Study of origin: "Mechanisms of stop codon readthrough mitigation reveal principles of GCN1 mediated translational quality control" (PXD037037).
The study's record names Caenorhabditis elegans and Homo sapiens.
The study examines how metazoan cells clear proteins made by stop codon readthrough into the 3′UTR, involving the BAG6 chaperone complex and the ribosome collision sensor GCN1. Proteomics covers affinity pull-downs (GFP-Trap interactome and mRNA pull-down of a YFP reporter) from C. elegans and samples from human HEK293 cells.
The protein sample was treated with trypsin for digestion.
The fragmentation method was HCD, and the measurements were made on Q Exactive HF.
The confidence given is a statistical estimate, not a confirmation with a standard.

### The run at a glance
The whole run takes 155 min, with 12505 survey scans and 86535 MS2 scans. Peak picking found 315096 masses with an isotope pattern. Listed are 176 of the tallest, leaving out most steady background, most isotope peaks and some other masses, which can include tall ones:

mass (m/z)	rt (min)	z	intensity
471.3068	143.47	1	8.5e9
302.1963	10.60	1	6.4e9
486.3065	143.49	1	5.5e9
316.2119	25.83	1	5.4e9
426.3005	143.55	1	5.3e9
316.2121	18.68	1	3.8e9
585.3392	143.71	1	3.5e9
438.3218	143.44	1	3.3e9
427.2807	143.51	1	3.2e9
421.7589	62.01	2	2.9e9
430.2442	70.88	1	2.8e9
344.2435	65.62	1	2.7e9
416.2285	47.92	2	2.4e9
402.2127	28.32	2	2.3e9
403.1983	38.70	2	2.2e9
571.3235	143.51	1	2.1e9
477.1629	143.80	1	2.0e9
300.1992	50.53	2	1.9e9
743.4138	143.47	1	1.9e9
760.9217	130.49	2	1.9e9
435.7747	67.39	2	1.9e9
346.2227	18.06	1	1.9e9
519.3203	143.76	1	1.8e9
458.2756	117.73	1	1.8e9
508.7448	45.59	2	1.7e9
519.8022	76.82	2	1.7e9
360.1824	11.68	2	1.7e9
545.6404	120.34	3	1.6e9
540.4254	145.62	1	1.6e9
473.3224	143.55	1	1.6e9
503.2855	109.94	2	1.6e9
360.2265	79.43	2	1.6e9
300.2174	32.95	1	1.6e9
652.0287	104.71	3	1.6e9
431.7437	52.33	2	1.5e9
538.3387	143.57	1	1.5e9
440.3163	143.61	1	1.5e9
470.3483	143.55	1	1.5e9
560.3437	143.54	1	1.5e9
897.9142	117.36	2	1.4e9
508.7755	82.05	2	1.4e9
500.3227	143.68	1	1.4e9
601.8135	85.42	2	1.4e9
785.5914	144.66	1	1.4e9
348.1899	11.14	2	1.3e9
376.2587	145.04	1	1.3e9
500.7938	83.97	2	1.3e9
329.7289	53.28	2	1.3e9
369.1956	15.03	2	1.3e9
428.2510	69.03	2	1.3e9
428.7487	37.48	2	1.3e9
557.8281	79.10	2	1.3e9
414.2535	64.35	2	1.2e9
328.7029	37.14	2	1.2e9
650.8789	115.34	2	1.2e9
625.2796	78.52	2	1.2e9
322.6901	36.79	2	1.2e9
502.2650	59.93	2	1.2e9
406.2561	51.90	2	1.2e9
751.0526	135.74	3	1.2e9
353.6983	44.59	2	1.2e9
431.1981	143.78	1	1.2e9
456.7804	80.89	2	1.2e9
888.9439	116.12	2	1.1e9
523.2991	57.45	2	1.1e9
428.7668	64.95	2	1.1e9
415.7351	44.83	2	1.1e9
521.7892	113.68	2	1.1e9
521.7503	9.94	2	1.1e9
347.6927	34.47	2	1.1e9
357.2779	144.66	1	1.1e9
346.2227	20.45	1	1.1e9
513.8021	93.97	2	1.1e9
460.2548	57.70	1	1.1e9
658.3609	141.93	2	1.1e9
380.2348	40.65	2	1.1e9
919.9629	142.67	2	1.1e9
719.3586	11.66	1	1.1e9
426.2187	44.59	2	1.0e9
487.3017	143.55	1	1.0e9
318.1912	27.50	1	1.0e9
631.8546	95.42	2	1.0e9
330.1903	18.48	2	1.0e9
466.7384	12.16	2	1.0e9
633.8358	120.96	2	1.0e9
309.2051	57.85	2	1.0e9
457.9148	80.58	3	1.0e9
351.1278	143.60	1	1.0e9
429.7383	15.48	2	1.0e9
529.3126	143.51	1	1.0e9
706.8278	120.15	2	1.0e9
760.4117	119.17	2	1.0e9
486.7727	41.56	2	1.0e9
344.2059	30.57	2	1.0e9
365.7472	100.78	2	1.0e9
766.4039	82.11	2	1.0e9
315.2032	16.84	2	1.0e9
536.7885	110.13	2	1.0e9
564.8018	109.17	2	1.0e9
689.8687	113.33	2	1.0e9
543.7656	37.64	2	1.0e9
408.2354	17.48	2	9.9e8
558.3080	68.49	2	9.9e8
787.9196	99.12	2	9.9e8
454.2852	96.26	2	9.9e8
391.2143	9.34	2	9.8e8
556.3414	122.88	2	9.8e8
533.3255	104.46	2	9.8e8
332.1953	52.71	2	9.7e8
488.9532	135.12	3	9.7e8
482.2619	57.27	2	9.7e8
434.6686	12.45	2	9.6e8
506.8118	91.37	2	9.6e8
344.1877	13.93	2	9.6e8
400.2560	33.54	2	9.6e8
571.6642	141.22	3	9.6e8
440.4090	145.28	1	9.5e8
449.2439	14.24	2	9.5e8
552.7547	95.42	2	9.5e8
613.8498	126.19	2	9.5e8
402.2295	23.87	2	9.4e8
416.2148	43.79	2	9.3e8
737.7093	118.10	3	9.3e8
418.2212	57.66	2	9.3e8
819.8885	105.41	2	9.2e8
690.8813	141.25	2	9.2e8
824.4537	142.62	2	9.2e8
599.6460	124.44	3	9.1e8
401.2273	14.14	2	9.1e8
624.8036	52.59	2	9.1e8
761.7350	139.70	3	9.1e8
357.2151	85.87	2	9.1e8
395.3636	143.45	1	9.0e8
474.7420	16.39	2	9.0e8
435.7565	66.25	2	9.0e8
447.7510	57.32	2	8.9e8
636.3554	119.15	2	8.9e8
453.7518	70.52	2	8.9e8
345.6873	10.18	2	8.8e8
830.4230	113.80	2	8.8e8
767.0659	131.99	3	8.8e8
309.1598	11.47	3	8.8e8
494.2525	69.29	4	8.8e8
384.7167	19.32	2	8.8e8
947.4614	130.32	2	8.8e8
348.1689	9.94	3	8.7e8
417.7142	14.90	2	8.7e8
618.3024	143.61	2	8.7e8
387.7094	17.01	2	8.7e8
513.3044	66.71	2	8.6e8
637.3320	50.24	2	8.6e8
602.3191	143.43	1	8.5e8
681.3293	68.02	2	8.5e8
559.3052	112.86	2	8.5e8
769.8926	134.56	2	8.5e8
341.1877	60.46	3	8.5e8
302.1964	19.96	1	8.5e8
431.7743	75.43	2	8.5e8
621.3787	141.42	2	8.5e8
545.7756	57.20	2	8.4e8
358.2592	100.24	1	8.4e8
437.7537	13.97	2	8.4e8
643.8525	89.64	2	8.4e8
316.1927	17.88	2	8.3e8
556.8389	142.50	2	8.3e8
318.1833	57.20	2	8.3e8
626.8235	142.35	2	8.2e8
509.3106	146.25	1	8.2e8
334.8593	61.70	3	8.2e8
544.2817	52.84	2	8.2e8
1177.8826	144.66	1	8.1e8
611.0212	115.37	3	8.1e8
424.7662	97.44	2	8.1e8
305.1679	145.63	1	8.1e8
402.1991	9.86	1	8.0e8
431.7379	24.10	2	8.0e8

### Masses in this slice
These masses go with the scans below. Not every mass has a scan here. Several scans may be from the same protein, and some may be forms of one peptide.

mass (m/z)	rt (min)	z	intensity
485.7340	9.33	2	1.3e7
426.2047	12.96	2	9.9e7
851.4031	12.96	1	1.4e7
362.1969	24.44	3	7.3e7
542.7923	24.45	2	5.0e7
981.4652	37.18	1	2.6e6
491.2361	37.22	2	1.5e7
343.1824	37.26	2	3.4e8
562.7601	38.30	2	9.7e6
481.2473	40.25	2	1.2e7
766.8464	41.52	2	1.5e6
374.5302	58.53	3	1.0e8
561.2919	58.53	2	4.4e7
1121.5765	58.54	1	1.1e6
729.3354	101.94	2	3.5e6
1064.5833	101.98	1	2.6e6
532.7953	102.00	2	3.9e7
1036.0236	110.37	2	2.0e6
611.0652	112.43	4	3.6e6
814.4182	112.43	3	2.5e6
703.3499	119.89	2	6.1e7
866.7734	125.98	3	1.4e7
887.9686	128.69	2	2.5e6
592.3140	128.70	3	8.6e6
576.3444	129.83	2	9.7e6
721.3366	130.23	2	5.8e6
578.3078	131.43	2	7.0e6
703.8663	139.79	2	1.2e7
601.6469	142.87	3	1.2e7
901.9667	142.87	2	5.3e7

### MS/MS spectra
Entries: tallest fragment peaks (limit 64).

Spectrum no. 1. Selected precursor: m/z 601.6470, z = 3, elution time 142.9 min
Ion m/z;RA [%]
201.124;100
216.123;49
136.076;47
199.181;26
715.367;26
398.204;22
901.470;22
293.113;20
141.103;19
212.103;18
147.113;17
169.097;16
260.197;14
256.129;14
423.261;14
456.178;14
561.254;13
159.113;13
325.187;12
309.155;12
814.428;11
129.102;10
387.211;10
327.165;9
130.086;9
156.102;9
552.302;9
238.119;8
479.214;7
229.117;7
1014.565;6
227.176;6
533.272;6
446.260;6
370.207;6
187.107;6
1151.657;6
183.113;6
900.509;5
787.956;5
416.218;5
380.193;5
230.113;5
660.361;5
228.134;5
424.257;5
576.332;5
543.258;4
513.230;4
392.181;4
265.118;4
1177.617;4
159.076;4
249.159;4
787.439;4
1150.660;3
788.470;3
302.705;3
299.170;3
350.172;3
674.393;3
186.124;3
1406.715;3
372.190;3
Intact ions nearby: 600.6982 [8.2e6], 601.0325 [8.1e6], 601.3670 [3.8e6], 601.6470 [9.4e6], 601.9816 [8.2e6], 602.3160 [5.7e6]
Plausible peptides:
  DIPASAAYLSVYEYLK, confident
Source protein: Protein dif-1 (dif-1, Q27257)
Fragment matches: 129.102 (y1-H2O) | 130.086 (y1-NH3) | 136.076 (Imm-Y) | 147.113 (y1) | 201.124 (a2) | 212.103 (int(ASA-H2O)) | 229.117 (b2) | 230.113 (int(ASA)) | 238.119 (int(PAS-H2O)) | 256.129 (int(PAS)) | 260.197 (y2) | 327.165 (int(PASA)) | 350.172 (int(SVY)) | 392.181 (int(VYE)) | 398.204 (int(PASAA)) | 423.261 (y3) | 456.178 (int(YEY)) | 479.214 (int(SVYE)) | 552.302 (y4) | 715.367 (y5) | 814.428 (y6) | 901.470 (y7) | 1014.565 (y8) | 1177.617 (y9) | 1406.715 (y12)

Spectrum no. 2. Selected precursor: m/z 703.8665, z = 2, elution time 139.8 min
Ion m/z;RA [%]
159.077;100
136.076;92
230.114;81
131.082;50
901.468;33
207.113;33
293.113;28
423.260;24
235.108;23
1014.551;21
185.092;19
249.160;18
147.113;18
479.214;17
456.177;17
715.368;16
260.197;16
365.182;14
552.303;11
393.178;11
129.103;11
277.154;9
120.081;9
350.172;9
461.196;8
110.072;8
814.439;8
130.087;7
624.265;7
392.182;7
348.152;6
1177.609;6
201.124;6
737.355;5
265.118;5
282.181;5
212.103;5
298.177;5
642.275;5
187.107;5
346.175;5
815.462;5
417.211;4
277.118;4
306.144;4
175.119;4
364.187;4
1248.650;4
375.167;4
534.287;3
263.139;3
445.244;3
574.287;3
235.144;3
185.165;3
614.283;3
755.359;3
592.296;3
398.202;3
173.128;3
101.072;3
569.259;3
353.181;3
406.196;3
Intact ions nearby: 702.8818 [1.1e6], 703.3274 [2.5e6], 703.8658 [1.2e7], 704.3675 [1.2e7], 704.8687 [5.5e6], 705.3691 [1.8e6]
Compared with scan 1, this peptide measures about 396.20 Da lighter. Recurring here: that scan's y2, y3, y4, y5, y6, y7, y8 and y9.
Plausible peptides:
  SAAYLSVYEYLK, confident
Source protein: Protein dif-1 (dif-1, Q27257)
Fragment matches: 129.103 (y1-H2O) | 130.087 (y1-NH3) | 131.082 (a2) | 136.076 (Imm-Y) | 147.113 (y1) | 159.077 (b2) | 173.128 (int(LS-CO)) | 187.107 (int(SV)) | 201.124 (int(LS)) | 207.113 (int(AY-CO)) | 212.103 (b3-H2O) | 230.114 (b3) | 235.108 (int(AY)) | 235.144 (int(VY-CO)) | 249.160 (int(YL-CO)) | 260.197 (y2) | 263.139 (int(VY)) | 265.118 (int(YE-CO)) | 277.154 (int(YL)) | 293.113 (int(YE)) | 306.144 (int(AAY)) | 346.175 (int(YLS-H2O)) | 350.172 (int(SVY)) | 364.187 (int(YLS)) | 365.182 (a4) | 375.167 (b4-H2O) | 392.182 (int(VYE)) | 393.178 (b4) | 406.196 (int(EYL)) | 423.260 (y3) | 456.177 (int(YEY)) | 479.214 (int(SVYE)) | 534.287 (y4-H2O) | 552.303 (y4) | 569.259 (int(YEYL)) | 715.368 (y5) | 814.439 (y6) | 901.468 (y7) | 1014.551 (y8) | 1177.609 (y9) | 1248.650 (y10)

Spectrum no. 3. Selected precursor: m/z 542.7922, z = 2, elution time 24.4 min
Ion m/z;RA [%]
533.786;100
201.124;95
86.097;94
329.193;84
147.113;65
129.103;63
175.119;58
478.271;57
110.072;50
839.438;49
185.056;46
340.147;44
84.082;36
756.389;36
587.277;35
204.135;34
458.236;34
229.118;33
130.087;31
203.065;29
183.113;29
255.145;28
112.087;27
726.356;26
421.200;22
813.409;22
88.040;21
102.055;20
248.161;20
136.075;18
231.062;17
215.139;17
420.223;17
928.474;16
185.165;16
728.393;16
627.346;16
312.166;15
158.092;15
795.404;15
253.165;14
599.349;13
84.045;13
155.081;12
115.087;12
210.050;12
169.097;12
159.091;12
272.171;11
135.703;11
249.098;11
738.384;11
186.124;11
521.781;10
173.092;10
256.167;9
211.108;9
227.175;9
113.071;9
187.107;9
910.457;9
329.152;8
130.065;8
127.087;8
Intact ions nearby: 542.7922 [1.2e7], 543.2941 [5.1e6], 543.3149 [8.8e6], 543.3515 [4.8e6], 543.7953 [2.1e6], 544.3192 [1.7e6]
Plausible peptides:
  EVLREEGPR, confident
Source protein: Protein dif-1 (dif-1, Q27257)
Fragment matches: 84.045 (Imm-E-H2O) | 86.097 (Imm-L/I) | 102.055 (a1) | 112.087 (Imm-R-NH3) | 127.087 (int(GP-CO)) | 155.081 (int(GP)) | 158.092 (y1-NH3) | 175.119 (y1) | 201.124 (a2) | 211.108 (b2-H2O) | 229.118 (b2) | 255.145 (y2-NH3) | 272.171 (y2) | 312.166 (y3-NH3) | 329.193 (y3) | 420.223 (y7-NH3²⁺) | 458.236 (y4) | 478.271 (y8²⁺) | 533.786 (p-H2O²⁺) | 587.277 (y5) | 599.349 (a5) | 627.346 (b5) | 726.356 (y6-NH3) | 728.393 (a6) | 738.384 (b6-H2O) | 756.389 (b6) | 795.404 (b7-H2O) | 813.409 (b7) | 839.438 (y7-NH3) | 910.457 (b8)

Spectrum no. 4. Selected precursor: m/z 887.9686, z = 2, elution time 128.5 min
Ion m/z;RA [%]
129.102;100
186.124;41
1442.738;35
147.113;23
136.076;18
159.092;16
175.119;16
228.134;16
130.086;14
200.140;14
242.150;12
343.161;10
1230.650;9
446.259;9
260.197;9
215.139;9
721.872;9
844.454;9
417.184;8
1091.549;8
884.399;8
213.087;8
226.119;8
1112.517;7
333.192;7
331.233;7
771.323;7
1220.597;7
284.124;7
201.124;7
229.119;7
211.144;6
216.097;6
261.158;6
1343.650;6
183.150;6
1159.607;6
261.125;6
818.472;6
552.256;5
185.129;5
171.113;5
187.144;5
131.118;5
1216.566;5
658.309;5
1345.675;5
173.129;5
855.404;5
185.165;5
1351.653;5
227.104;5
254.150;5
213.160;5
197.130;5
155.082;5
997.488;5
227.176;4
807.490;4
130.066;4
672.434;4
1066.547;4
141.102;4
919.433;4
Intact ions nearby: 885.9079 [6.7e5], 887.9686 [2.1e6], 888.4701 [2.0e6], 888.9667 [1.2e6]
Plausible peptides:
  FGKPDATEQEIIDALK, confident
Source protein: p-GlycoProtein related (pgp-5, Q17645)
Fragment matches: 129.102 (y1-H2O) | 130.086 (y1-NH3) | 147.113 (y1) | 260.197 (y2) | 284.124 (int(PDA)) | 331.233 (y3) | 333.192 (b3) | 446.259 (y4) | 552.256 (b10²⁺) | 672.434 (y6) | 721.872 (y13²⁺) | 1159.607 (y10) | 1216.566 (b11) | 1230.650 (y11) | 1345.675 (y12) | 1442.738 (y13)

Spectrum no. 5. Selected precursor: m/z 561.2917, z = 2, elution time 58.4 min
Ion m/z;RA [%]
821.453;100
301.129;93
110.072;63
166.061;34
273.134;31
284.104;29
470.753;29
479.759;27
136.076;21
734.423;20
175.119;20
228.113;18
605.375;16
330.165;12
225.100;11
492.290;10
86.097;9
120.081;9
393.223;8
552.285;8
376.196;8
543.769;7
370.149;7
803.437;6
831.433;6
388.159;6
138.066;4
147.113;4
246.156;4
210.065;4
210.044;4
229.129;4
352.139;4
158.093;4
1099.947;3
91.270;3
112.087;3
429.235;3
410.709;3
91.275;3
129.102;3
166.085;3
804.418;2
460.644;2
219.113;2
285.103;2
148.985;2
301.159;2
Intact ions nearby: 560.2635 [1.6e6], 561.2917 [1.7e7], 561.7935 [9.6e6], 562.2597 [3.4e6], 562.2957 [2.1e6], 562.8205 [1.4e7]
Plausible peptides:
  YHSEIVFAR, confident
Source protein: Sodium/potassium-transporting ATPase subunit alpha (eat-6, P90735)
Fragment matches: 86.097 (Imm-L/I) | 110.072 (Imm-H) | 112.087 (Imm-R-NH3) | 120.081 (Imm-F) | 136.076 (Imm-Y) | 158.093 (y1-NH3) | 175.119 (y1) | 219.113 (int(FA)) | 225.100 (int(HS)) | 229.129 (y2-NH3) | 246.156 (y2) | 273.134 (a2) | 301.129 (b2) | 330.165 (int(SEI)) | 370.149 (b3-H2O) | 376.196 (y3-NH3) | 388.159 (b3) | 393.223 (y3) | 429.235 (int(SEIV)) | 470.753 (y8-H2O²⁺) | 479.759 (y8²⁺) | 492.290 (y4) | 552.285 (p-H2O²⁺) | 605.375 (y5) | 734.423 (y6) | 803.437 (y7-H2O) | 804.418 (y7-NH3) | 821.453 (y7)

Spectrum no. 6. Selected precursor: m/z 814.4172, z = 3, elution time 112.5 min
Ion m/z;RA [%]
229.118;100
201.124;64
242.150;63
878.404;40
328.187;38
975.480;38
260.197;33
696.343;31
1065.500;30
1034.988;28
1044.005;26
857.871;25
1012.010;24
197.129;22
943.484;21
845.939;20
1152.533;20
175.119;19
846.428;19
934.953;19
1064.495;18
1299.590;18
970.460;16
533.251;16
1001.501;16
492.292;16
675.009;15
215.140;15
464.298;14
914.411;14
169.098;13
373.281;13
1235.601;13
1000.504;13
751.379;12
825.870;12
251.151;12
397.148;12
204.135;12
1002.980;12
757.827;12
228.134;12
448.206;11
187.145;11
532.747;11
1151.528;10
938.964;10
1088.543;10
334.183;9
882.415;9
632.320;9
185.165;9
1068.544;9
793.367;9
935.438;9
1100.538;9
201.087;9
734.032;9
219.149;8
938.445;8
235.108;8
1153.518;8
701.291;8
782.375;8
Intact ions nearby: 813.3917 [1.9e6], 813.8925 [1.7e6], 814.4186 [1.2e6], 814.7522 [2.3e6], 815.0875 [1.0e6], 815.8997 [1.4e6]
Plausible peptides:
  AAVIHGSDLREM(ox)SEDQLAEIIK, probable
Source protein: Sodium/potassium-transporting ATPase subunit alpha (eat-6, P90735)
Fragment matches: 187.145 (y3²⁺) | 242.150 (b3) | 260.197 (y2) | 373.281 (y3) | 397.148 (int(HGSD)) | 464.298 (a5) | 492.292 (b5) | 734.032 (y19³⁺) | 751.379 (b8) | 845.939 (y14²⁺) | 878.404 (b16²⁺) | 934.953 (b17²⁺) | 938.445 (y16-NH3²⁺) | 943.484 (y17-CH4SO²⁺) | 970.460 (b18²⁺) | 975.480 (y17²⁺) | 1012.010 (y18-CH4SO²⁺) | 1034.988 (b19²⁺) | 1044.005 (y18²⁺) | 1068.544 (y19-CH4SO²⁺) | 1100.538 (y19²⁺)
Probable co-eluting peptide: DLVFSPTSM(ox)AIDEGK/2 at m/z 813.39, with 204.135 (y2) | 229.118 (b2) | 328.187 (b3) | 448.206 (y4) | 1064.495 (y10) | 1065.500 (b10) | 1151.528 (y11)

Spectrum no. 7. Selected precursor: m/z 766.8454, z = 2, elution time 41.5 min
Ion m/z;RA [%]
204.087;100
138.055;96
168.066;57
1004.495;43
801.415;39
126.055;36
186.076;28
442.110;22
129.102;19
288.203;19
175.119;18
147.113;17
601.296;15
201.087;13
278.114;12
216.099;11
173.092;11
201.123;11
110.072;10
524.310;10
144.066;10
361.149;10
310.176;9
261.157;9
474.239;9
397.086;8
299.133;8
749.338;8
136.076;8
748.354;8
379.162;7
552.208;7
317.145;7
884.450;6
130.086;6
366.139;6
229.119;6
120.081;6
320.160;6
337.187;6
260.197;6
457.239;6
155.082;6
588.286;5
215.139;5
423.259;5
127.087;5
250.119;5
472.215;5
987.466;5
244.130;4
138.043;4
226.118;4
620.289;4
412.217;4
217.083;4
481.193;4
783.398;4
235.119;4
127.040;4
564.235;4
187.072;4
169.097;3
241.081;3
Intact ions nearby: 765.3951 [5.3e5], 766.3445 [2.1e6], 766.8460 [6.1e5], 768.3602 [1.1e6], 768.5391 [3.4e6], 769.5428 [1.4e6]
Plausible peptides: no confident match

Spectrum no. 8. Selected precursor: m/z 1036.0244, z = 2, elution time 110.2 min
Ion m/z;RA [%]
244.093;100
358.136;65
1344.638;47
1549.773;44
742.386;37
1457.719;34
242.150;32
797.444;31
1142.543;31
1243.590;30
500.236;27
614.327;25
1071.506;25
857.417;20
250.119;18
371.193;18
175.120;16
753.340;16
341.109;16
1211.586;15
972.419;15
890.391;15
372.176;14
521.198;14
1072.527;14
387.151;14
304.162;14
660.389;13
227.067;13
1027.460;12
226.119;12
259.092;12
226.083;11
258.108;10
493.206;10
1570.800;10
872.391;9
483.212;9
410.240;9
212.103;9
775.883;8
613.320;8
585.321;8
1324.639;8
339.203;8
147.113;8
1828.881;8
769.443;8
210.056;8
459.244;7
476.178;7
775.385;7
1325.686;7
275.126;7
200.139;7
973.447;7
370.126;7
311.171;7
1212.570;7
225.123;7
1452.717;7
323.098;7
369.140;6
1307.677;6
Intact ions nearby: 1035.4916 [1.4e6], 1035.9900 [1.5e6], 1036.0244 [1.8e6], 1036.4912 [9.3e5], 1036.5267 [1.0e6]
Plausible peptides:
  LQEEILTTAVDDQPENVR with an M+1 precursor, confident
Source protein: Uncharacterized protein F37A4.1 (F37A4.1, P41879)
Fragment matches: 175.120 (y1) | 225.123 (b2-NH3) | 242.150 (b2) | 369.140 (int(QEE-H2O)) | 371.193 (b3) | 372.176 (int(EEI)) | 387.151 (int(QEE)) | 483.212 (b4-NH3) | 500.236 (b4) | 585.321 (a5) | 613.320 (b5) | 614.327 (y5) | 742.386 (y6) | 857.417 (y7) | 1071.506 (y9) | 1142.543 (y10) | 1243.590 (y11) | 1344.638 (y12) | 1457.719 (y13) | 1570.800 (y14) | 1828.881 (y16)

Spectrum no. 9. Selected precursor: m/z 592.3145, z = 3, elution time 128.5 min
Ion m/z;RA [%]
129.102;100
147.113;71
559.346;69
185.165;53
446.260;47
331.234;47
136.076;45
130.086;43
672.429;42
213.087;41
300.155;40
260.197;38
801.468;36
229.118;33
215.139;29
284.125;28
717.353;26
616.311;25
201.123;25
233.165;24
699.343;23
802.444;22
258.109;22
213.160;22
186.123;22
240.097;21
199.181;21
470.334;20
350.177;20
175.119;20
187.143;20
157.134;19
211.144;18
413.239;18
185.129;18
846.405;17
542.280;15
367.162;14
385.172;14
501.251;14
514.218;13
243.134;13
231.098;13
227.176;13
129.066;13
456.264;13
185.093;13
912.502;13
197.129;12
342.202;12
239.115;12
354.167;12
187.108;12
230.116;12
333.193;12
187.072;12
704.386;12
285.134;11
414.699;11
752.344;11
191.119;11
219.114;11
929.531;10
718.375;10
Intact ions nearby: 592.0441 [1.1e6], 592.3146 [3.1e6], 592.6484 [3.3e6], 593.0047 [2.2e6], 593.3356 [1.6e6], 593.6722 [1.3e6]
Same neutral mass as scan 4, at another charge and at about the same time. The peaks in common include that scan's b3, y1, y2, y3, y4 and y6.
Plausible peptides:
  FGKPDATEQEIIDALK, confident
Source protein: p-GlycoProtein related (pgp-5, Q17645)
Fragment matches: 129.102 (y1-H2O) | 130.086 (y1-NH3) | 147.113 (y1) | 260.197 (y2) | 284.125 (int(PDA)) | 300.155 (int(IDA)) | 331.234 (y3) | 333.193 (b3) | 342.202 (int(IID)) | 350.177 (b7-H2O²⁺) | 385.172 (int(PDAT)) | 413.239 (int(IIDA)) | 414.699 (b8-H2O²⁺) | 446.260 (y4) | 456.264 (y8-H2O²⁺) | 514.218 (int(PDATE)) | 559.346 (y5) | 616.311 (b6) | 672.429 (y6) | 699.343 (b7-H2O) | 717.353 (b7) | 801.468 (y7) | 846.405 (b8) | 912.502 (y8-NH3) | 929.531 (y8)

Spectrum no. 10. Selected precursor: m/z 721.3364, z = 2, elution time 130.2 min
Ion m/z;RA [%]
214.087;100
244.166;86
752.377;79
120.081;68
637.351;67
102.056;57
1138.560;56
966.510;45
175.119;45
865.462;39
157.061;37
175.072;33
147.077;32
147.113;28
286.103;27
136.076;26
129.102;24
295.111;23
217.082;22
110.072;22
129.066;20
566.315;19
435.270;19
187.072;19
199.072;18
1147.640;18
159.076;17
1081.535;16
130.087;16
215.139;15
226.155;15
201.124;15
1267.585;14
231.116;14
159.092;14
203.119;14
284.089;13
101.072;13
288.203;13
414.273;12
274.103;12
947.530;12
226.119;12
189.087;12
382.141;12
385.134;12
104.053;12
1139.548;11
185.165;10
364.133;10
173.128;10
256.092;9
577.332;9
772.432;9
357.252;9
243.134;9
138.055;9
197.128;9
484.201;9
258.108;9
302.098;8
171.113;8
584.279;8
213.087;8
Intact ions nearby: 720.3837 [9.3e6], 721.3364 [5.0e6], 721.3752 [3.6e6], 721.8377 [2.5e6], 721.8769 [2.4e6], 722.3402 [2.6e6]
Plausible peptides:
  SSEGDTLDAMFLR, confident
Source protein: Uncharacterized protein F37A4.1 (F37A4.1, P41879)
Fragment matches: 102.056 (Imm-E) | 104.053 (Imm-M) | 120.081 (Imm-F) | 147.077 (a2) | 157.061 (b2-H2O) | 159.076 (int(EG-CO)) | 175.072 (b2) | 175.119 (y1) | 187.072 (int(EG)) | 189.087 (int(SE-CO)) | 197.128 (int(TL-H2O)) | 199.072 (int(SE-H2O)) | 215.139 (int(TL)) | 217.082 (int(SE)) | 256.092 (int(SEG-H2O)) | 274.103 (int(SEG)) | 284.089 (int(EGD-H2O)) | 286.103 (b3-H2O) | 288.203 (y2) | 302.098 (int(EGD)) | 435.270 (y3) | 566.315 (y4) | 637.351 (y5) | 752.377 (y6) | 865.462 (y7) | 966.510 (y8) | 1081.535 (y9) | 1138.560 (y10)
Probable co-eluting peptide: FM(ox)SLEQLYGLPK/2 at m/z 721.38, with 147.113 (y1) | 244.166 (y2) | 295.111 (b2) | 357.252 (y3) | 382.141 (b3) | 414.273 (y4) | 577.332 (y5) | 1147.640 (y10)

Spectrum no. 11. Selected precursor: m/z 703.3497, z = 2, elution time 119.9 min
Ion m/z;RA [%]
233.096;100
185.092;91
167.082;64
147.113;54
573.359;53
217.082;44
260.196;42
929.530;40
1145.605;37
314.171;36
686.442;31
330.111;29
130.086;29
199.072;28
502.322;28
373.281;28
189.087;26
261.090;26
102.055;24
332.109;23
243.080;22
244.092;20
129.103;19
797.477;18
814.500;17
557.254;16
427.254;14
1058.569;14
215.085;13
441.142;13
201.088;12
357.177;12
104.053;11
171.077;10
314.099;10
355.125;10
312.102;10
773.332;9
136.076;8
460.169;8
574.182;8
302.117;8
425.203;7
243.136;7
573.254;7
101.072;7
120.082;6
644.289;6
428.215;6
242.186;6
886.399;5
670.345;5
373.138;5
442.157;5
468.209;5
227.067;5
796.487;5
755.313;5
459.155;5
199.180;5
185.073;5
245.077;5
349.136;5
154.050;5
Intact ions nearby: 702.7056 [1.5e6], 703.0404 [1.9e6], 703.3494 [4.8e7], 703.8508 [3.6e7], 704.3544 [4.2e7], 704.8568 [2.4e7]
Plausible peptides:
  EMSEDQLAEIIK, confident
Source protein: Sodium/potassium-transporting ATPase subunit alpha (eat-6, P90735)
Fragment matches: 101.072 (Imm-Q) | 102.055 (a1) | 104.053 (Imm-M) | 129.103 (y1-H2O) | 130.086 (y1-NH3) | 147.113 (y1) | 189.087 (int(SE-CO)) | 199.072 (int(SE-H2O)) | 201.088 (int(AE)) | 217.082 (int(SE)) | 227.067 (int(ED-H2O)) | 233.096 (a2) | 242.186 (y2-H2O) | 243.080 (b2-H2O) | 243.136 (int(EI)) | 244.092 (int(DQ)) | 245.077 (int(ED)) | 260.196 (y2) | 261.090 (b2) | 314.099 (int(SED-H2O)) | 314.171 (int(LAE)) | 330.111 (b3-H2O) | 332.109 (int(SED)) | 355.125 (int(EDQ-H2O)) | 357.177 (int(DQL)) | 373.138 (int(EDQ)) | 373.281 (y3) | 427.254 (int(LAEI)) | 428.215 (int(DQLA)) | 459.155 (b4-H2O) | 460.169 (int(SEDQ)) | 502.322 (y4) | 573.359 (y5) | 574.182 (b5-H2O) | 686.442 (y6) | 796.487 (y7-H2O) | 797.477 (y7-NH3) | 814.500 (y7) | 929.530 (y8) | 1058.569 (y9) | 1145.605 (y10)

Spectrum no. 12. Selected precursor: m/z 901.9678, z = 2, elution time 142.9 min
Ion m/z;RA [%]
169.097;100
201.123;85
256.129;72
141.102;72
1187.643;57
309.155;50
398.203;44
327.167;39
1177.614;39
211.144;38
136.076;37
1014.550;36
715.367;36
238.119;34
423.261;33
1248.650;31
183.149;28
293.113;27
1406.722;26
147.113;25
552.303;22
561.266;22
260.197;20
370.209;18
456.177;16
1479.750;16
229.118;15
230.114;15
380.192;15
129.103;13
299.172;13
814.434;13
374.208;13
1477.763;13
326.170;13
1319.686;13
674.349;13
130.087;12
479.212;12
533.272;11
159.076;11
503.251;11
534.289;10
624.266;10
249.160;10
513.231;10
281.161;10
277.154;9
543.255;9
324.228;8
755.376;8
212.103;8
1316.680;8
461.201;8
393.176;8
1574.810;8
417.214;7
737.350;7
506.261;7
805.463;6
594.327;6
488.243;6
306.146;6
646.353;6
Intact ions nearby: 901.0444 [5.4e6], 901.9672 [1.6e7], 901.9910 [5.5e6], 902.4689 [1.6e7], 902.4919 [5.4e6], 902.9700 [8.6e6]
Same neutral mass as scan 1, in a different charge state and at about the same time. Shared peaks include scan 1's y2, y3, y4, y5, y6, y8, y9 and y12.
Plausible peptides:
  DIPASAAYLSVYEYLK, confident
Source protein: Protein dif-1 (dif-1, Q27257)
Fragment matches: 129.103 (y1-H2O) | 130.087 (y1-NH3) | 136.076 (Imm-Y) | 147.113 (y1) | 201.123 (a2) | 212.103 (int(ASA-H2O)) | 229.118 (b2) | 230.114 (int(ASA)) | 238.119 (int(PAS-H2O)) | 256.129 (int(PAS)) | 260.197 (y2) | 306.146 (int(AAY)) | 326.170 (b3) | 327.167 (int(PASA)) | 393.176 (int(SAAY)) | 398.203 (int(PASAA)) | 423.261 (y3) | 456.177 (int(YEY)) | 479.212 (int(SVYE)) | 534.289 (y4-H2O) | 552.303 (y4) | 561.266 (int(PASAAY)) | 715.367 (y5) | 814.434 (y6) | 1014.550 (y8) | 1177.614 (y9) | 1248.650 (y10) | 1319.686 (y11) | 1406.722 (y12) | 1477.763 (y13) | 1574.810 (y14)

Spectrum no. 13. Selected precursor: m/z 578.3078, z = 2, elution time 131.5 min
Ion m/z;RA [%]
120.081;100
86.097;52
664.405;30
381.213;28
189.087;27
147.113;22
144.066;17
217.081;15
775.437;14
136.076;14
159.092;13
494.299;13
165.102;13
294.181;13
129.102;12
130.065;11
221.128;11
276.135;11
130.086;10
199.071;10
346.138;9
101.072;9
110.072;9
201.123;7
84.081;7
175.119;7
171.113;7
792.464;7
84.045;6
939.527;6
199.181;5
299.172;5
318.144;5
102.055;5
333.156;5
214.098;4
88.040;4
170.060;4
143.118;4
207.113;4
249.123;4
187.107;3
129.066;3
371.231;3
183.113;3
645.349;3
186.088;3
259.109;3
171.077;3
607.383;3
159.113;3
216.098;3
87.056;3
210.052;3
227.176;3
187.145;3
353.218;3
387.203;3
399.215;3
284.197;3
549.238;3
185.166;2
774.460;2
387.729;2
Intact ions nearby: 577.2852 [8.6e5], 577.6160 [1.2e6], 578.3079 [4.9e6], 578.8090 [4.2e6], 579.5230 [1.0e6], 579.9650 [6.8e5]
Plausible peptides:
  DTFQGIISFK, confident
Source protein: p-GlycoProtein related (pgp-5, Q17645)
Fragment matches: 84.045 (Imm-Q-NH3) | 84.081 (Imm-K-NH3) | 86.097 (Imm-L/I) | 88.040 (a1) | 101.072 (Imm-Q) | 120.081 (Imm-F) | 129.102 (y1-H2O) | 130.086 (y1-NH3) | 143.118 (int(GI-CO)) | 147.113 (y1) | 171.113 (int(GI)) | 183.113 (int(IS-H2O)) | 186.088 (int(QG)) | 189.087 (a2) | 199.071 (b2-H2O) | 199.181 (int(II-CO)) | 201.123 (int(IS)) | 217.081 (b2) | 221.128 (int(TF-CO)) | 227.176 (int(II)) | 249.123 (int(TF)) | 276.135 (int(FQ)) | 284.197 (int(GII)) | 294.181 (y2) | 299.172 (int(QGI)) | 333.156 (int(FQG)) | 346.138 (b3-H2O) | 371.231 (int(GIIS)) | 381.213 (y3) | 387.729 (y7-H2O²⁺) | 494.299 (y4) | 607.383 (y5) | 664.405 (y6) | 774.460 (y7-H2O) | 775.437 (y7-NH3) | 792.464 (y7) | 939.527 (y8)

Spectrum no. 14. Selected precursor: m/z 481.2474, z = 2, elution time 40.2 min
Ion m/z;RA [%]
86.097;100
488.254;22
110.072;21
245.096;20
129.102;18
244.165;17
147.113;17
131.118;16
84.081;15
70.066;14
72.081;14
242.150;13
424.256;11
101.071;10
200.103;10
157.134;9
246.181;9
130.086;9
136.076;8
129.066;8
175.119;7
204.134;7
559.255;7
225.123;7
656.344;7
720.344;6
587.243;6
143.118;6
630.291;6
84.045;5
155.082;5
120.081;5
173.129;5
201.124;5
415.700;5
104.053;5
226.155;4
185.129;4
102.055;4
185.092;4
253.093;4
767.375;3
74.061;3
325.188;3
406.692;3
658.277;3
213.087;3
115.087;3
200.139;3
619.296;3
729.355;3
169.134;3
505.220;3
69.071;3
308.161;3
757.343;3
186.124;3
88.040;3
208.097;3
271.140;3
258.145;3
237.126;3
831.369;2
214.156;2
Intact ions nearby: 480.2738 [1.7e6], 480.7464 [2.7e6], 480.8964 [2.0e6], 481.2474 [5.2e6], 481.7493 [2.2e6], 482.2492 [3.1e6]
Plausible peptides:
  IQTMPM(ox)PK, likely
  IQTMP(ox)MPK, unlikely
The fragments leave the site open.
Source protein: Protein dif-1 (dif-1, Q27257)
Fragment matches for the leading candidate: 70.066 (Imm-P) | 74.061 (Imm-T) | 84.045 (Imm-Q-NH3) | 84.081 (Imm-K-NH3) | 86.097 (Imm-L/I) | 101.071 (Imm-Q) | 104.053 (Imm-M) | 129.102 (y1-H2O) | 130.086 (y1-NH3) | 147.113 (y1) | 214.156 (a2) | 225.123 (b2-NH3) | 226.155 (y2-H2O) | 242.150 (b2) | 244.165 (y2) | 245.096 (int(PM(ox))) | 325.188 (b3-H2O) | 415.700 (y7-H2O²⁺) | 424.256 (y4-CH4SO) | 488.254 (y4) | 619.296 (y5) | 656.344 (y6-CH4SO) | 720.344 (y6) | 831.369 (y7-NH3)

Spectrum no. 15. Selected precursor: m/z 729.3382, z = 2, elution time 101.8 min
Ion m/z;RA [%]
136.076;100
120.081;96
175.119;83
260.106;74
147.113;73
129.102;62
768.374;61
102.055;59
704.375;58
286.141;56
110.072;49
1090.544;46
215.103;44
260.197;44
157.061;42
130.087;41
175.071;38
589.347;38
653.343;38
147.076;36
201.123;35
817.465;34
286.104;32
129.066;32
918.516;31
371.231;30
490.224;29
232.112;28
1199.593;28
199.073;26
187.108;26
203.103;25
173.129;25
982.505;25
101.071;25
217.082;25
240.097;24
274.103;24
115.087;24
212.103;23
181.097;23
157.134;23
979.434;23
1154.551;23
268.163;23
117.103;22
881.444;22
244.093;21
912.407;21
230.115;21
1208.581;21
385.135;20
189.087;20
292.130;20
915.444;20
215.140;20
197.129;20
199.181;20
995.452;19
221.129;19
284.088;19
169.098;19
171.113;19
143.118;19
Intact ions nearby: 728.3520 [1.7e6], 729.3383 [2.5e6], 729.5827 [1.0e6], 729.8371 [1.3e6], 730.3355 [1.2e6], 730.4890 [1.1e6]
Against scan 10, this peptide measures about 16.00 Da heavier. Recurring here: scan 10's b2 and y1. Moved by the same mass: that scan's y5 to 653.343, y6 to 768.374, y8 to 982.505, y10 to 1154.551.
Plausible peptides:
  SSEGDTLDAM(ox)FLR, probable
Source protein: Uncharacterized protein F37A4.1 (F37A4.1, P41879)
Fragment matches: 102.055 (Imm-E) | 120.081 (Imm-F) | 147.076 (a2) | 157.061 (b2-H2O) | 175.071 (b2) | 175.119 (y1) | 274.103 (int(SEG)) | 286.104 (b3-H2O) | 589.347 (y5-CH4SO) | 653.343 (y5) | 704.375 (y6-CH4SO) | 768.374 (y6) | 982.505 (y8) | 1154.551 (y10)

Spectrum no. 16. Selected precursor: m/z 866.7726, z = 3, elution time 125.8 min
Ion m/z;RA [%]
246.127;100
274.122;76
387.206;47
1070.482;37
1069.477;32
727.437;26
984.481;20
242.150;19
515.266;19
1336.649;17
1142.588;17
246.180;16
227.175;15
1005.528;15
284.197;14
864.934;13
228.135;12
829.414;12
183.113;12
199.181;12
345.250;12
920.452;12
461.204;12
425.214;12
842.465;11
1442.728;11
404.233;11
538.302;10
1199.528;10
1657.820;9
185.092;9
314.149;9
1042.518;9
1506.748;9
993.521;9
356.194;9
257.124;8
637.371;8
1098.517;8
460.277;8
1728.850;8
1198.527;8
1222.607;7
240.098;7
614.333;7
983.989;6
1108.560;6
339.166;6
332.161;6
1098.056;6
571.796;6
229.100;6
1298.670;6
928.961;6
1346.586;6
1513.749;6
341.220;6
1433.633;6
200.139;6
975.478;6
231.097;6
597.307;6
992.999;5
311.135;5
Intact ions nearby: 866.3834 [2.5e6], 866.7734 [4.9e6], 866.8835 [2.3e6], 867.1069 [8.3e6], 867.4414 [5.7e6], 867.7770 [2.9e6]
Plausible peptides:
  C(cam)LLQVQQAGSAGSGVHYDGPLDVVK, confident
Source protein: Protein dif-1 (dif-1, Q27257)
Fragment matches: 199.181 (int(LL-CO)) | 200.139 (int(QV-CO)) | 227.175 (int(LL)) | 228.135 (int(QV)) | 242.150 (int(LQ)) | 246.127 (a2) | 246.180 (y2) | 257.124 (int(QQ)) | 274.122 (b2) | 341.220 (int(LQV)) | 345.250 (y3) | 356.194 (int(QVQ)) | 387.206 (b3) | 460.277 (y4) | 515.266 (b4) | 571.796 (y10²⁺) | 597.307 (b5-NH3) | 614.333 (b5) | 727.437 (y7) | 829.414 (y17²⁺) | 842.465 (y8) | 864.934 (y18²⁺) | 920.452 (y19-NH3²⁺) | 928.961 (y19²⁺) | 983.989 (y20-H2O²⁺) | 984.481 (y20-NH3²⁺) | 992.999 (y20²⁺) | 1005.528 (y9) | 1042.518 (y21²⁺) | 1142.588 (y10) | 1298.670 (y12) | 1442.728 (y14) | 1513.749 (y15) | 1657.820 (y17) | 1728.850 (y18)

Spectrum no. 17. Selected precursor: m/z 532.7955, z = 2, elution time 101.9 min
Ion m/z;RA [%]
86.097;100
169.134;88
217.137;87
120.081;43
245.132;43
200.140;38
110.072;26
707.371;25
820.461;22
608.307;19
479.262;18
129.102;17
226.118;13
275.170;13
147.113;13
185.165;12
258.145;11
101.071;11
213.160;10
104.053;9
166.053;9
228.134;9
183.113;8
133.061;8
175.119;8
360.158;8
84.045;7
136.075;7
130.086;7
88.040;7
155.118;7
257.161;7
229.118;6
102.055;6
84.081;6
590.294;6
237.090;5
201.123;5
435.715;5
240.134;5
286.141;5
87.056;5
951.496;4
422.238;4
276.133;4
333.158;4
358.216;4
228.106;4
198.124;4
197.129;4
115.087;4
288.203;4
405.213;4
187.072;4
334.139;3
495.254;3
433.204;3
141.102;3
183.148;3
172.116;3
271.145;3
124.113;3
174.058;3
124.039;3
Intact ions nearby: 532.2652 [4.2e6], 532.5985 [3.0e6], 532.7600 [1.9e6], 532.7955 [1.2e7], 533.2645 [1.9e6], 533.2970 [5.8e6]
Plausible peptides:
  LMIVEGFQK, confident
Source protein: Sodium/potassium-transporting ATPase subunit alpha (eat-6, P90735)
Fragment matches: 84.045 (Imm-E-H2O) | 84.081 (Imm-K-NH3) | 86.097 (Imm-L/I) | 101.071 (Imm-Q) | 102.055 (Imm-E) | 104.053 (Imm-M) | 120.081 (Imm-F) | 129.102 (y1-H2O) | 130.086 (y1-NH3) | 147.113 (y1) | 185.165 (int(IV-CO)) | 187.072 (int(EG)) | 201.123 (int(VE-CO)) | 213.160 (int(IV)) | 217.137 (a2) | 229.118 (int(VE)) | 240.134 (y4²⁺) | 245.132 (b2) | 257.161 (y2-H2O) | 258.145 (y2-NH3) | 275.170 (y2) | 276.133 (int(FQ)) | 286.141 (int(VEG)) | 333.158 (int(GFQ)) | 334.139 (int(EGF)) | 358.216 (b3) | 405.213 (y3-NH3) | 422.238 (y3) | 433.204 (int(VEGF)) | 479.262 (y4) | 590.294 (y5-H2O) | 608.307 (y5) | 707.371 (y6) | 820.461 (y7) | 951.496 (y8)

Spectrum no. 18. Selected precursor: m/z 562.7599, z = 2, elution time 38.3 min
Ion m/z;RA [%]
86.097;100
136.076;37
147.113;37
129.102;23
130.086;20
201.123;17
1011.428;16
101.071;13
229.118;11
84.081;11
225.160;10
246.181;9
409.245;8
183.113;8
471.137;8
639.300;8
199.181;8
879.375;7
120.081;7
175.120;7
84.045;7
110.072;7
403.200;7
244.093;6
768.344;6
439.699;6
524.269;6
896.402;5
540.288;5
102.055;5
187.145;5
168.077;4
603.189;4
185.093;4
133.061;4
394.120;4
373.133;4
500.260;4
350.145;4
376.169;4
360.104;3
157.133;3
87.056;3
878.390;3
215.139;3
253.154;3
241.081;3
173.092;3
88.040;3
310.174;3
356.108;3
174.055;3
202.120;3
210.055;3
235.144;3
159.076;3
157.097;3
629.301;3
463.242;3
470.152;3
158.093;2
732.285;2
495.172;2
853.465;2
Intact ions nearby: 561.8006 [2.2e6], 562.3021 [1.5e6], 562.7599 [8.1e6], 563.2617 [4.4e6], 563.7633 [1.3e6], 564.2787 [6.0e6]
Plausible peptides:
  IDQEDDYVK, confident
Source protein: p-GlycoProtein related (pgp-5, Q17645)
Fragment matches: 84.045 (Imm-E-H2O) | 84.081 (Imm-K-NH3) | 86.097 (Imm-L/I) | 88.040 (Imm-D) | 101.071 (Imm-Q) | 102.055 (Imm-E) | 129.102 (y1-H2O) | 130.086 (y1-NH3) | 136.076 (Imm-Y) | 147.113 (y1) | 201.123 (a2) | 229.118 (b2) | 244.093 (int(DQ)) | 246.181 (y2) | 360.104 (int(EDD)) | 373.133 (int(DQE)) | 409.245 (y3) | 439.699 (y7-H2O²⁺) | 524.269 (y4) | 639.300 (y5) | 768.344 (y6) | 878.390 (y7-H2O) | 879.375 (y7-NH3) | 896.402 (y7) | 1011.428 (y8)

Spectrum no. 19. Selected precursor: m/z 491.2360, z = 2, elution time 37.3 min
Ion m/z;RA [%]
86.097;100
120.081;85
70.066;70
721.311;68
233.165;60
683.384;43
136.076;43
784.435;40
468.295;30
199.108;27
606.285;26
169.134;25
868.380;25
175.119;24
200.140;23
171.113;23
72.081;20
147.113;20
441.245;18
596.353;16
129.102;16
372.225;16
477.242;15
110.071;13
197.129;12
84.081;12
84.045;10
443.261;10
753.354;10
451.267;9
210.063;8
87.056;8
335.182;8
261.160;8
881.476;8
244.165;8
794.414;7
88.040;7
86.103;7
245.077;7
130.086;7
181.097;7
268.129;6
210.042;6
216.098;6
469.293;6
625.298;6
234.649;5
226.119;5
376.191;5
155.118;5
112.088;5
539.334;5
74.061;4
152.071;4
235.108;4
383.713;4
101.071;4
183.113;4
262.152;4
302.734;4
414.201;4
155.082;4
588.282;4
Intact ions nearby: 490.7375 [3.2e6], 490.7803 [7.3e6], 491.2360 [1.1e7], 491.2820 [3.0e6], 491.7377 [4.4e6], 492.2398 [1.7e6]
Plausible peptides:
  LFDETNSR, confident
Source protein: Uncharacterized protein F37A4.1 (F37A4.1, P41879)
Fragment matches: 74.061 (Imm-T) | 84.045 (Imm-E-H2O) | 86.097 (Imm-L/I) | 87.056 (Imm-N) | 88.040 (Imm-D) | 112.088 (Imm-R-NH3) | 120.081 (Imm-F) | 175.119 (y1) | 233.165 (a2) | 261.160 (b2) | 262.152 (y2) | 376.191 (b3) | 477.242 (y4) | 721.311 (y6) | 868.380 (y7)

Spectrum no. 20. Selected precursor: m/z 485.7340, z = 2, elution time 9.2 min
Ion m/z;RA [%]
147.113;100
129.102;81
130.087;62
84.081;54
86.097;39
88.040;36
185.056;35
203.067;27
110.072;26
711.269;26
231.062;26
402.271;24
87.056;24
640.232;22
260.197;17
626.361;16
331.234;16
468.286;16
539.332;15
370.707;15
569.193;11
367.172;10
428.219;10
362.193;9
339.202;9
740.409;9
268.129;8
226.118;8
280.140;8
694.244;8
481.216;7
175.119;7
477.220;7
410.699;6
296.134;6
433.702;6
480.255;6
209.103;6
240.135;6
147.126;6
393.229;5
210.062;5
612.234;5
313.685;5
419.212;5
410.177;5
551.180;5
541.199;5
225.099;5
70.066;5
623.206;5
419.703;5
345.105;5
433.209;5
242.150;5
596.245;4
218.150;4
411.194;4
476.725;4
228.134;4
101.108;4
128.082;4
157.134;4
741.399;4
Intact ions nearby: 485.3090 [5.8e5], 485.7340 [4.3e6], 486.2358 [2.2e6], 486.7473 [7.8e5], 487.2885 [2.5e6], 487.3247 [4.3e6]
Plausible peptides:
  DDNSHAALK, confident
Source protein: Uncharacterized protein F37A4.1 (F37A4.1, P41879)
Fragment matches: 84.081 (Imm-K-NH3) | 86.097 (Imm-L/I) | 87.056 (Imm-N) | 88.040 (a1) | 101.108 (Imm-K) | 110.072 (Imm-H) | 129.102 (y1-H2O) | 130.087 (y1-NH3) | 147.113 (y1) | 203.067 (a2) | 209.103 (int(HA)) | 225.099 (int(SH)) | 231.062 (b2) | 260.197 (y2) | 280.140 (int(HAA)) | 296.134 (int(SHA)) | 313.685 (y6²⁺) | 331.234 (y3) | 345.105 (b3) | 362.193 (y7-NH3²⁺) | 367.172 (int(SHAA)) | 370.707 (y7²⁺) | 402.271 (y4) | 410.177 (int(NSHA)) | 419.212 (y8-H2O²⁺) | 419.703 (y8-NH3²⁺) | 428.219 (y8²⁺) | 476.725 (p-H2O²⁺) | 477.220 (p-NH3²⁺) | 539.332 (y5) | 541.199 (a5) | 551.180 (b5-H2O) | 569.193 (b5) | 612.234 (a6) | 623.206 (b6-NH3) | 626.361 (y6) | 640.232 (b6) | 694.244 (b7-NH3) | 711.269 (b7) | 740.409 (y7)

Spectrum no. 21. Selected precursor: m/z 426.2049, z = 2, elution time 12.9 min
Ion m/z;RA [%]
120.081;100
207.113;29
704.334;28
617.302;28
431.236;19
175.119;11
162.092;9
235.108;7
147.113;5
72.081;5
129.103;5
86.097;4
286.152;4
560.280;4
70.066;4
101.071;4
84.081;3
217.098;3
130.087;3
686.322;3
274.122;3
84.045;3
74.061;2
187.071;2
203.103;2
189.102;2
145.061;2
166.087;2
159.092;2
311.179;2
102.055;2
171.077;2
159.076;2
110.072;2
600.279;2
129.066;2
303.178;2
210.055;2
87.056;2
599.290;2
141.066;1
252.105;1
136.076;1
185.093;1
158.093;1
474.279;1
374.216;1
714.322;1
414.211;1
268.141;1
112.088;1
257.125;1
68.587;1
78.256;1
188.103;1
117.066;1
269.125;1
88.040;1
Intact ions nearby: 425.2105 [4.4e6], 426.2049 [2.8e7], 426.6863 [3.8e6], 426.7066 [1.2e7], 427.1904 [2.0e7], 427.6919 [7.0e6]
Plausible peptides:
  FSGEGAQR, confident
Source protein: Protein dif-1 (dif-1, Q27257)
Fragment matches: 84.045 (Imm-E-H2O) | 101.071 (Imm-Q) | 102.055 (Imm-E) | 112.088 (Imm-R-NH3) | 117.066 (int(SG-CO)) | 120.081 (Imm-F) | 129.066 (int(GA)) | 145.061 (int(SG)) | 158.093 (y1-NH3) | 159.076 (int(GE-CO)) | 175.119 (y1) | 187.071 (int(GE)) | 207.113 (a2) | 217.098 (b2-H2O) | 235.108 (b2) | 257.125 (int(GAQ)) | 274.122 (b3-H2O) | 286.152 (y2-NH3) | 303.178 (y2) | 374.216 (y3) | 414.211 (y4-NH3) | 431.236 (y4) | 560.280 (y5) | 599.290 (y6-H2O) | 600.279 (y6-NH3) | 617.302 (y6) | 686.322 (y7-H2O) | 704.334 (y7)

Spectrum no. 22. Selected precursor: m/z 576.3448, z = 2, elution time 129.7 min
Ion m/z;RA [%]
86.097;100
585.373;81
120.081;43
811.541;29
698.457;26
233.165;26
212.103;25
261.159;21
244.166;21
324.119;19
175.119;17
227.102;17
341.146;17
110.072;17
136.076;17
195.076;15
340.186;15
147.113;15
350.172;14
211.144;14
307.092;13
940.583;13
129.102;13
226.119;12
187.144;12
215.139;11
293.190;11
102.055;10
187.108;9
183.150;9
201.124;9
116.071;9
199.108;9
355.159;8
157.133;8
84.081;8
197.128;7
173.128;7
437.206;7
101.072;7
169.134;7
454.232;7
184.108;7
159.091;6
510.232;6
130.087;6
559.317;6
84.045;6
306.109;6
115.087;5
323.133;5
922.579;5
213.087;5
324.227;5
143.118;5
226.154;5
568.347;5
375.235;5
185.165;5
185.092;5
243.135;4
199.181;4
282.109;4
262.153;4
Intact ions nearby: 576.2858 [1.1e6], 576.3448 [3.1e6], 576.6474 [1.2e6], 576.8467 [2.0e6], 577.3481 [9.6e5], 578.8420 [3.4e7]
Plausible peptides:
  NPELLPLISR, confident
Source protein: Cation efflux protein cytoplasmic domain-containing protein (CELE_ZK185.5, Q3V5H6)
Fragment matches: 84.045 (Imm-E-H2O) | 86.097 (Imm-L/I) | 102.055 (Imm-E) | 173.128 (int(IS-CO)) | 175.119 (y1) | 183.150 (int(LP-CO)) | 184.108 (a2) | 195.076 (b2-NH3) | 199.108 (int(PE-CO)) | 201.124 (int(IS)) | 211.144 (int(LP)) | 212.103 (b2) | 215.139 (int(EL-CO)) | 227.102 (int(PE)) | 243.135 (int(EL)) | 262.153 (y2) | 293.190 (y5²⁺) | 323.133 (b3-H2O) | 324.119 (b3-NH3) | 324.227 (int(LLP)) | 340.186 (int(PEL)) | 341.146 (b3) | 375.235 (y3) | 437.206 (b4-NH3) | 454.232 (b4) | 568.347 (y5-NH3) | 585.373 (y5) | 698.457 (y6) | 811.541 (y7) | 922.579 (y8-H2O) | 940.583 (y8)

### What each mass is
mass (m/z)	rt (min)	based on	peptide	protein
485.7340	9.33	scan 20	DDNSHAALK	F37A4.1
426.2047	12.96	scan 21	FSGEGAQR	dif-1
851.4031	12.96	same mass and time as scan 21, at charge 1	FSGEGAQR	dif-1
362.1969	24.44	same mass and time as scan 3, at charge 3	EVLREEGPR	dif-1
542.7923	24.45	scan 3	EVLREEGPR	dif-1
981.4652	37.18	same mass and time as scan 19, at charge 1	LFDETNSR	F37A4.1
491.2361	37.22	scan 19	LFDETNSR	F37A4.1
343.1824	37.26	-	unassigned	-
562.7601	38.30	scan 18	IDQEDDYVK	pgp-5
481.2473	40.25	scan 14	IQTMPM(ox)PK (site uncertain)	dif-1
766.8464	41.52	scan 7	unassigned	-
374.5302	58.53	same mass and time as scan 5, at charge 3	YHSEIVFAR	eat-6
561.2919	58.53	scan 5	YHSEIVFAR	eat-6
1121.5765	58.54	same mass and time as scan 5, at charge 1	YHSEIVFAR	eat-6
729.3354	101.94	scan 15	SSEGDTLDAM(ox)FLR	F37A4.1
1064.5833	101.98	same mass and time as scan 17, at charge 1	LMIVEGFQK	eat-6
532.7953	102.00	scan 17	LMIVEGFQK	eat-6
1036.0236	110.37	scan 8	LQEEILTTAVDDQPENVR with an M+1 precursor	F37A4.1
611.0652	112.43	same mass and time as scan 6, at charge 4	AAVIHGSDLREM(ox)SEDQLAEIIK	eat-6
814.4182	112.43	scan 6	AAVIHGSDLREM(ox)SEDQLAEIIK	eat-6
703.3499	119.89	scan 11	EMSEDQLAEIIK	eat-6
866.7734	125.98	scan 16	C(cam)LLQVQQAGSAGSGVHYDGPLDVVK	dif-1
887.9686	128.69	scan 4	FGKPDATEQEIIDALK	pgp-5
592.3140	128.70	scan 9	FGKPDATEQEIIDALK	pgp-5
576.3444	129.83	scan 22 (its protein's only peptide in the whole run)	NPELLPLISR	Cation efflux protein cytoplasmic domain-containing protein (Q3V5H6) (rests on one peptide)
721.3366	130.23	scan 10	SSEGDTLDAMFLR	F37A4.1
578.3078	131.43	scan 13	DTFQGIISFK	pgp-5
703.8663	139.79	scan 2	SAAYLSVYEYLK	dif-1
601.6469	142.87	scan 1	DIPASAAYLSVYEYLK	dif-1
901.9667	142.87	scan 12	DIPASAAYLSVYEYLK	dif-1

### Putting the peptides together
- Scans 1, 2, 3, 12, 14, 16 and 21: 6 peptides of Protein dif-1 (dif-1, Q27257). These scans cover residues 32-39, 130-154, 176-191, 194-201 and 251-259 of its 312 residues.
- Scans 4, 9, 13 and 18: 3 peptides of p-GlycoProtein related (pgp-5, Q17645). These scans cover residues 368-377, 472-487 and 646-654 of its 1252 residues.
- Scans 5, 6, 11 and 17: 4 peptides of Sodium/potassium-transporting ATPase subunit alpha (eat-6, P90735). These scans cover residues 635-665 and 672-680 of its 996 residues.
- Scans 8, 10, 15, 19 and 20: 4 peptides of Uncharacterized protein F37A4.1 (F37A4.1, P41879). These scans cover residues 92-99, 112-120, 207-219 and 374-391 of its 482 residues.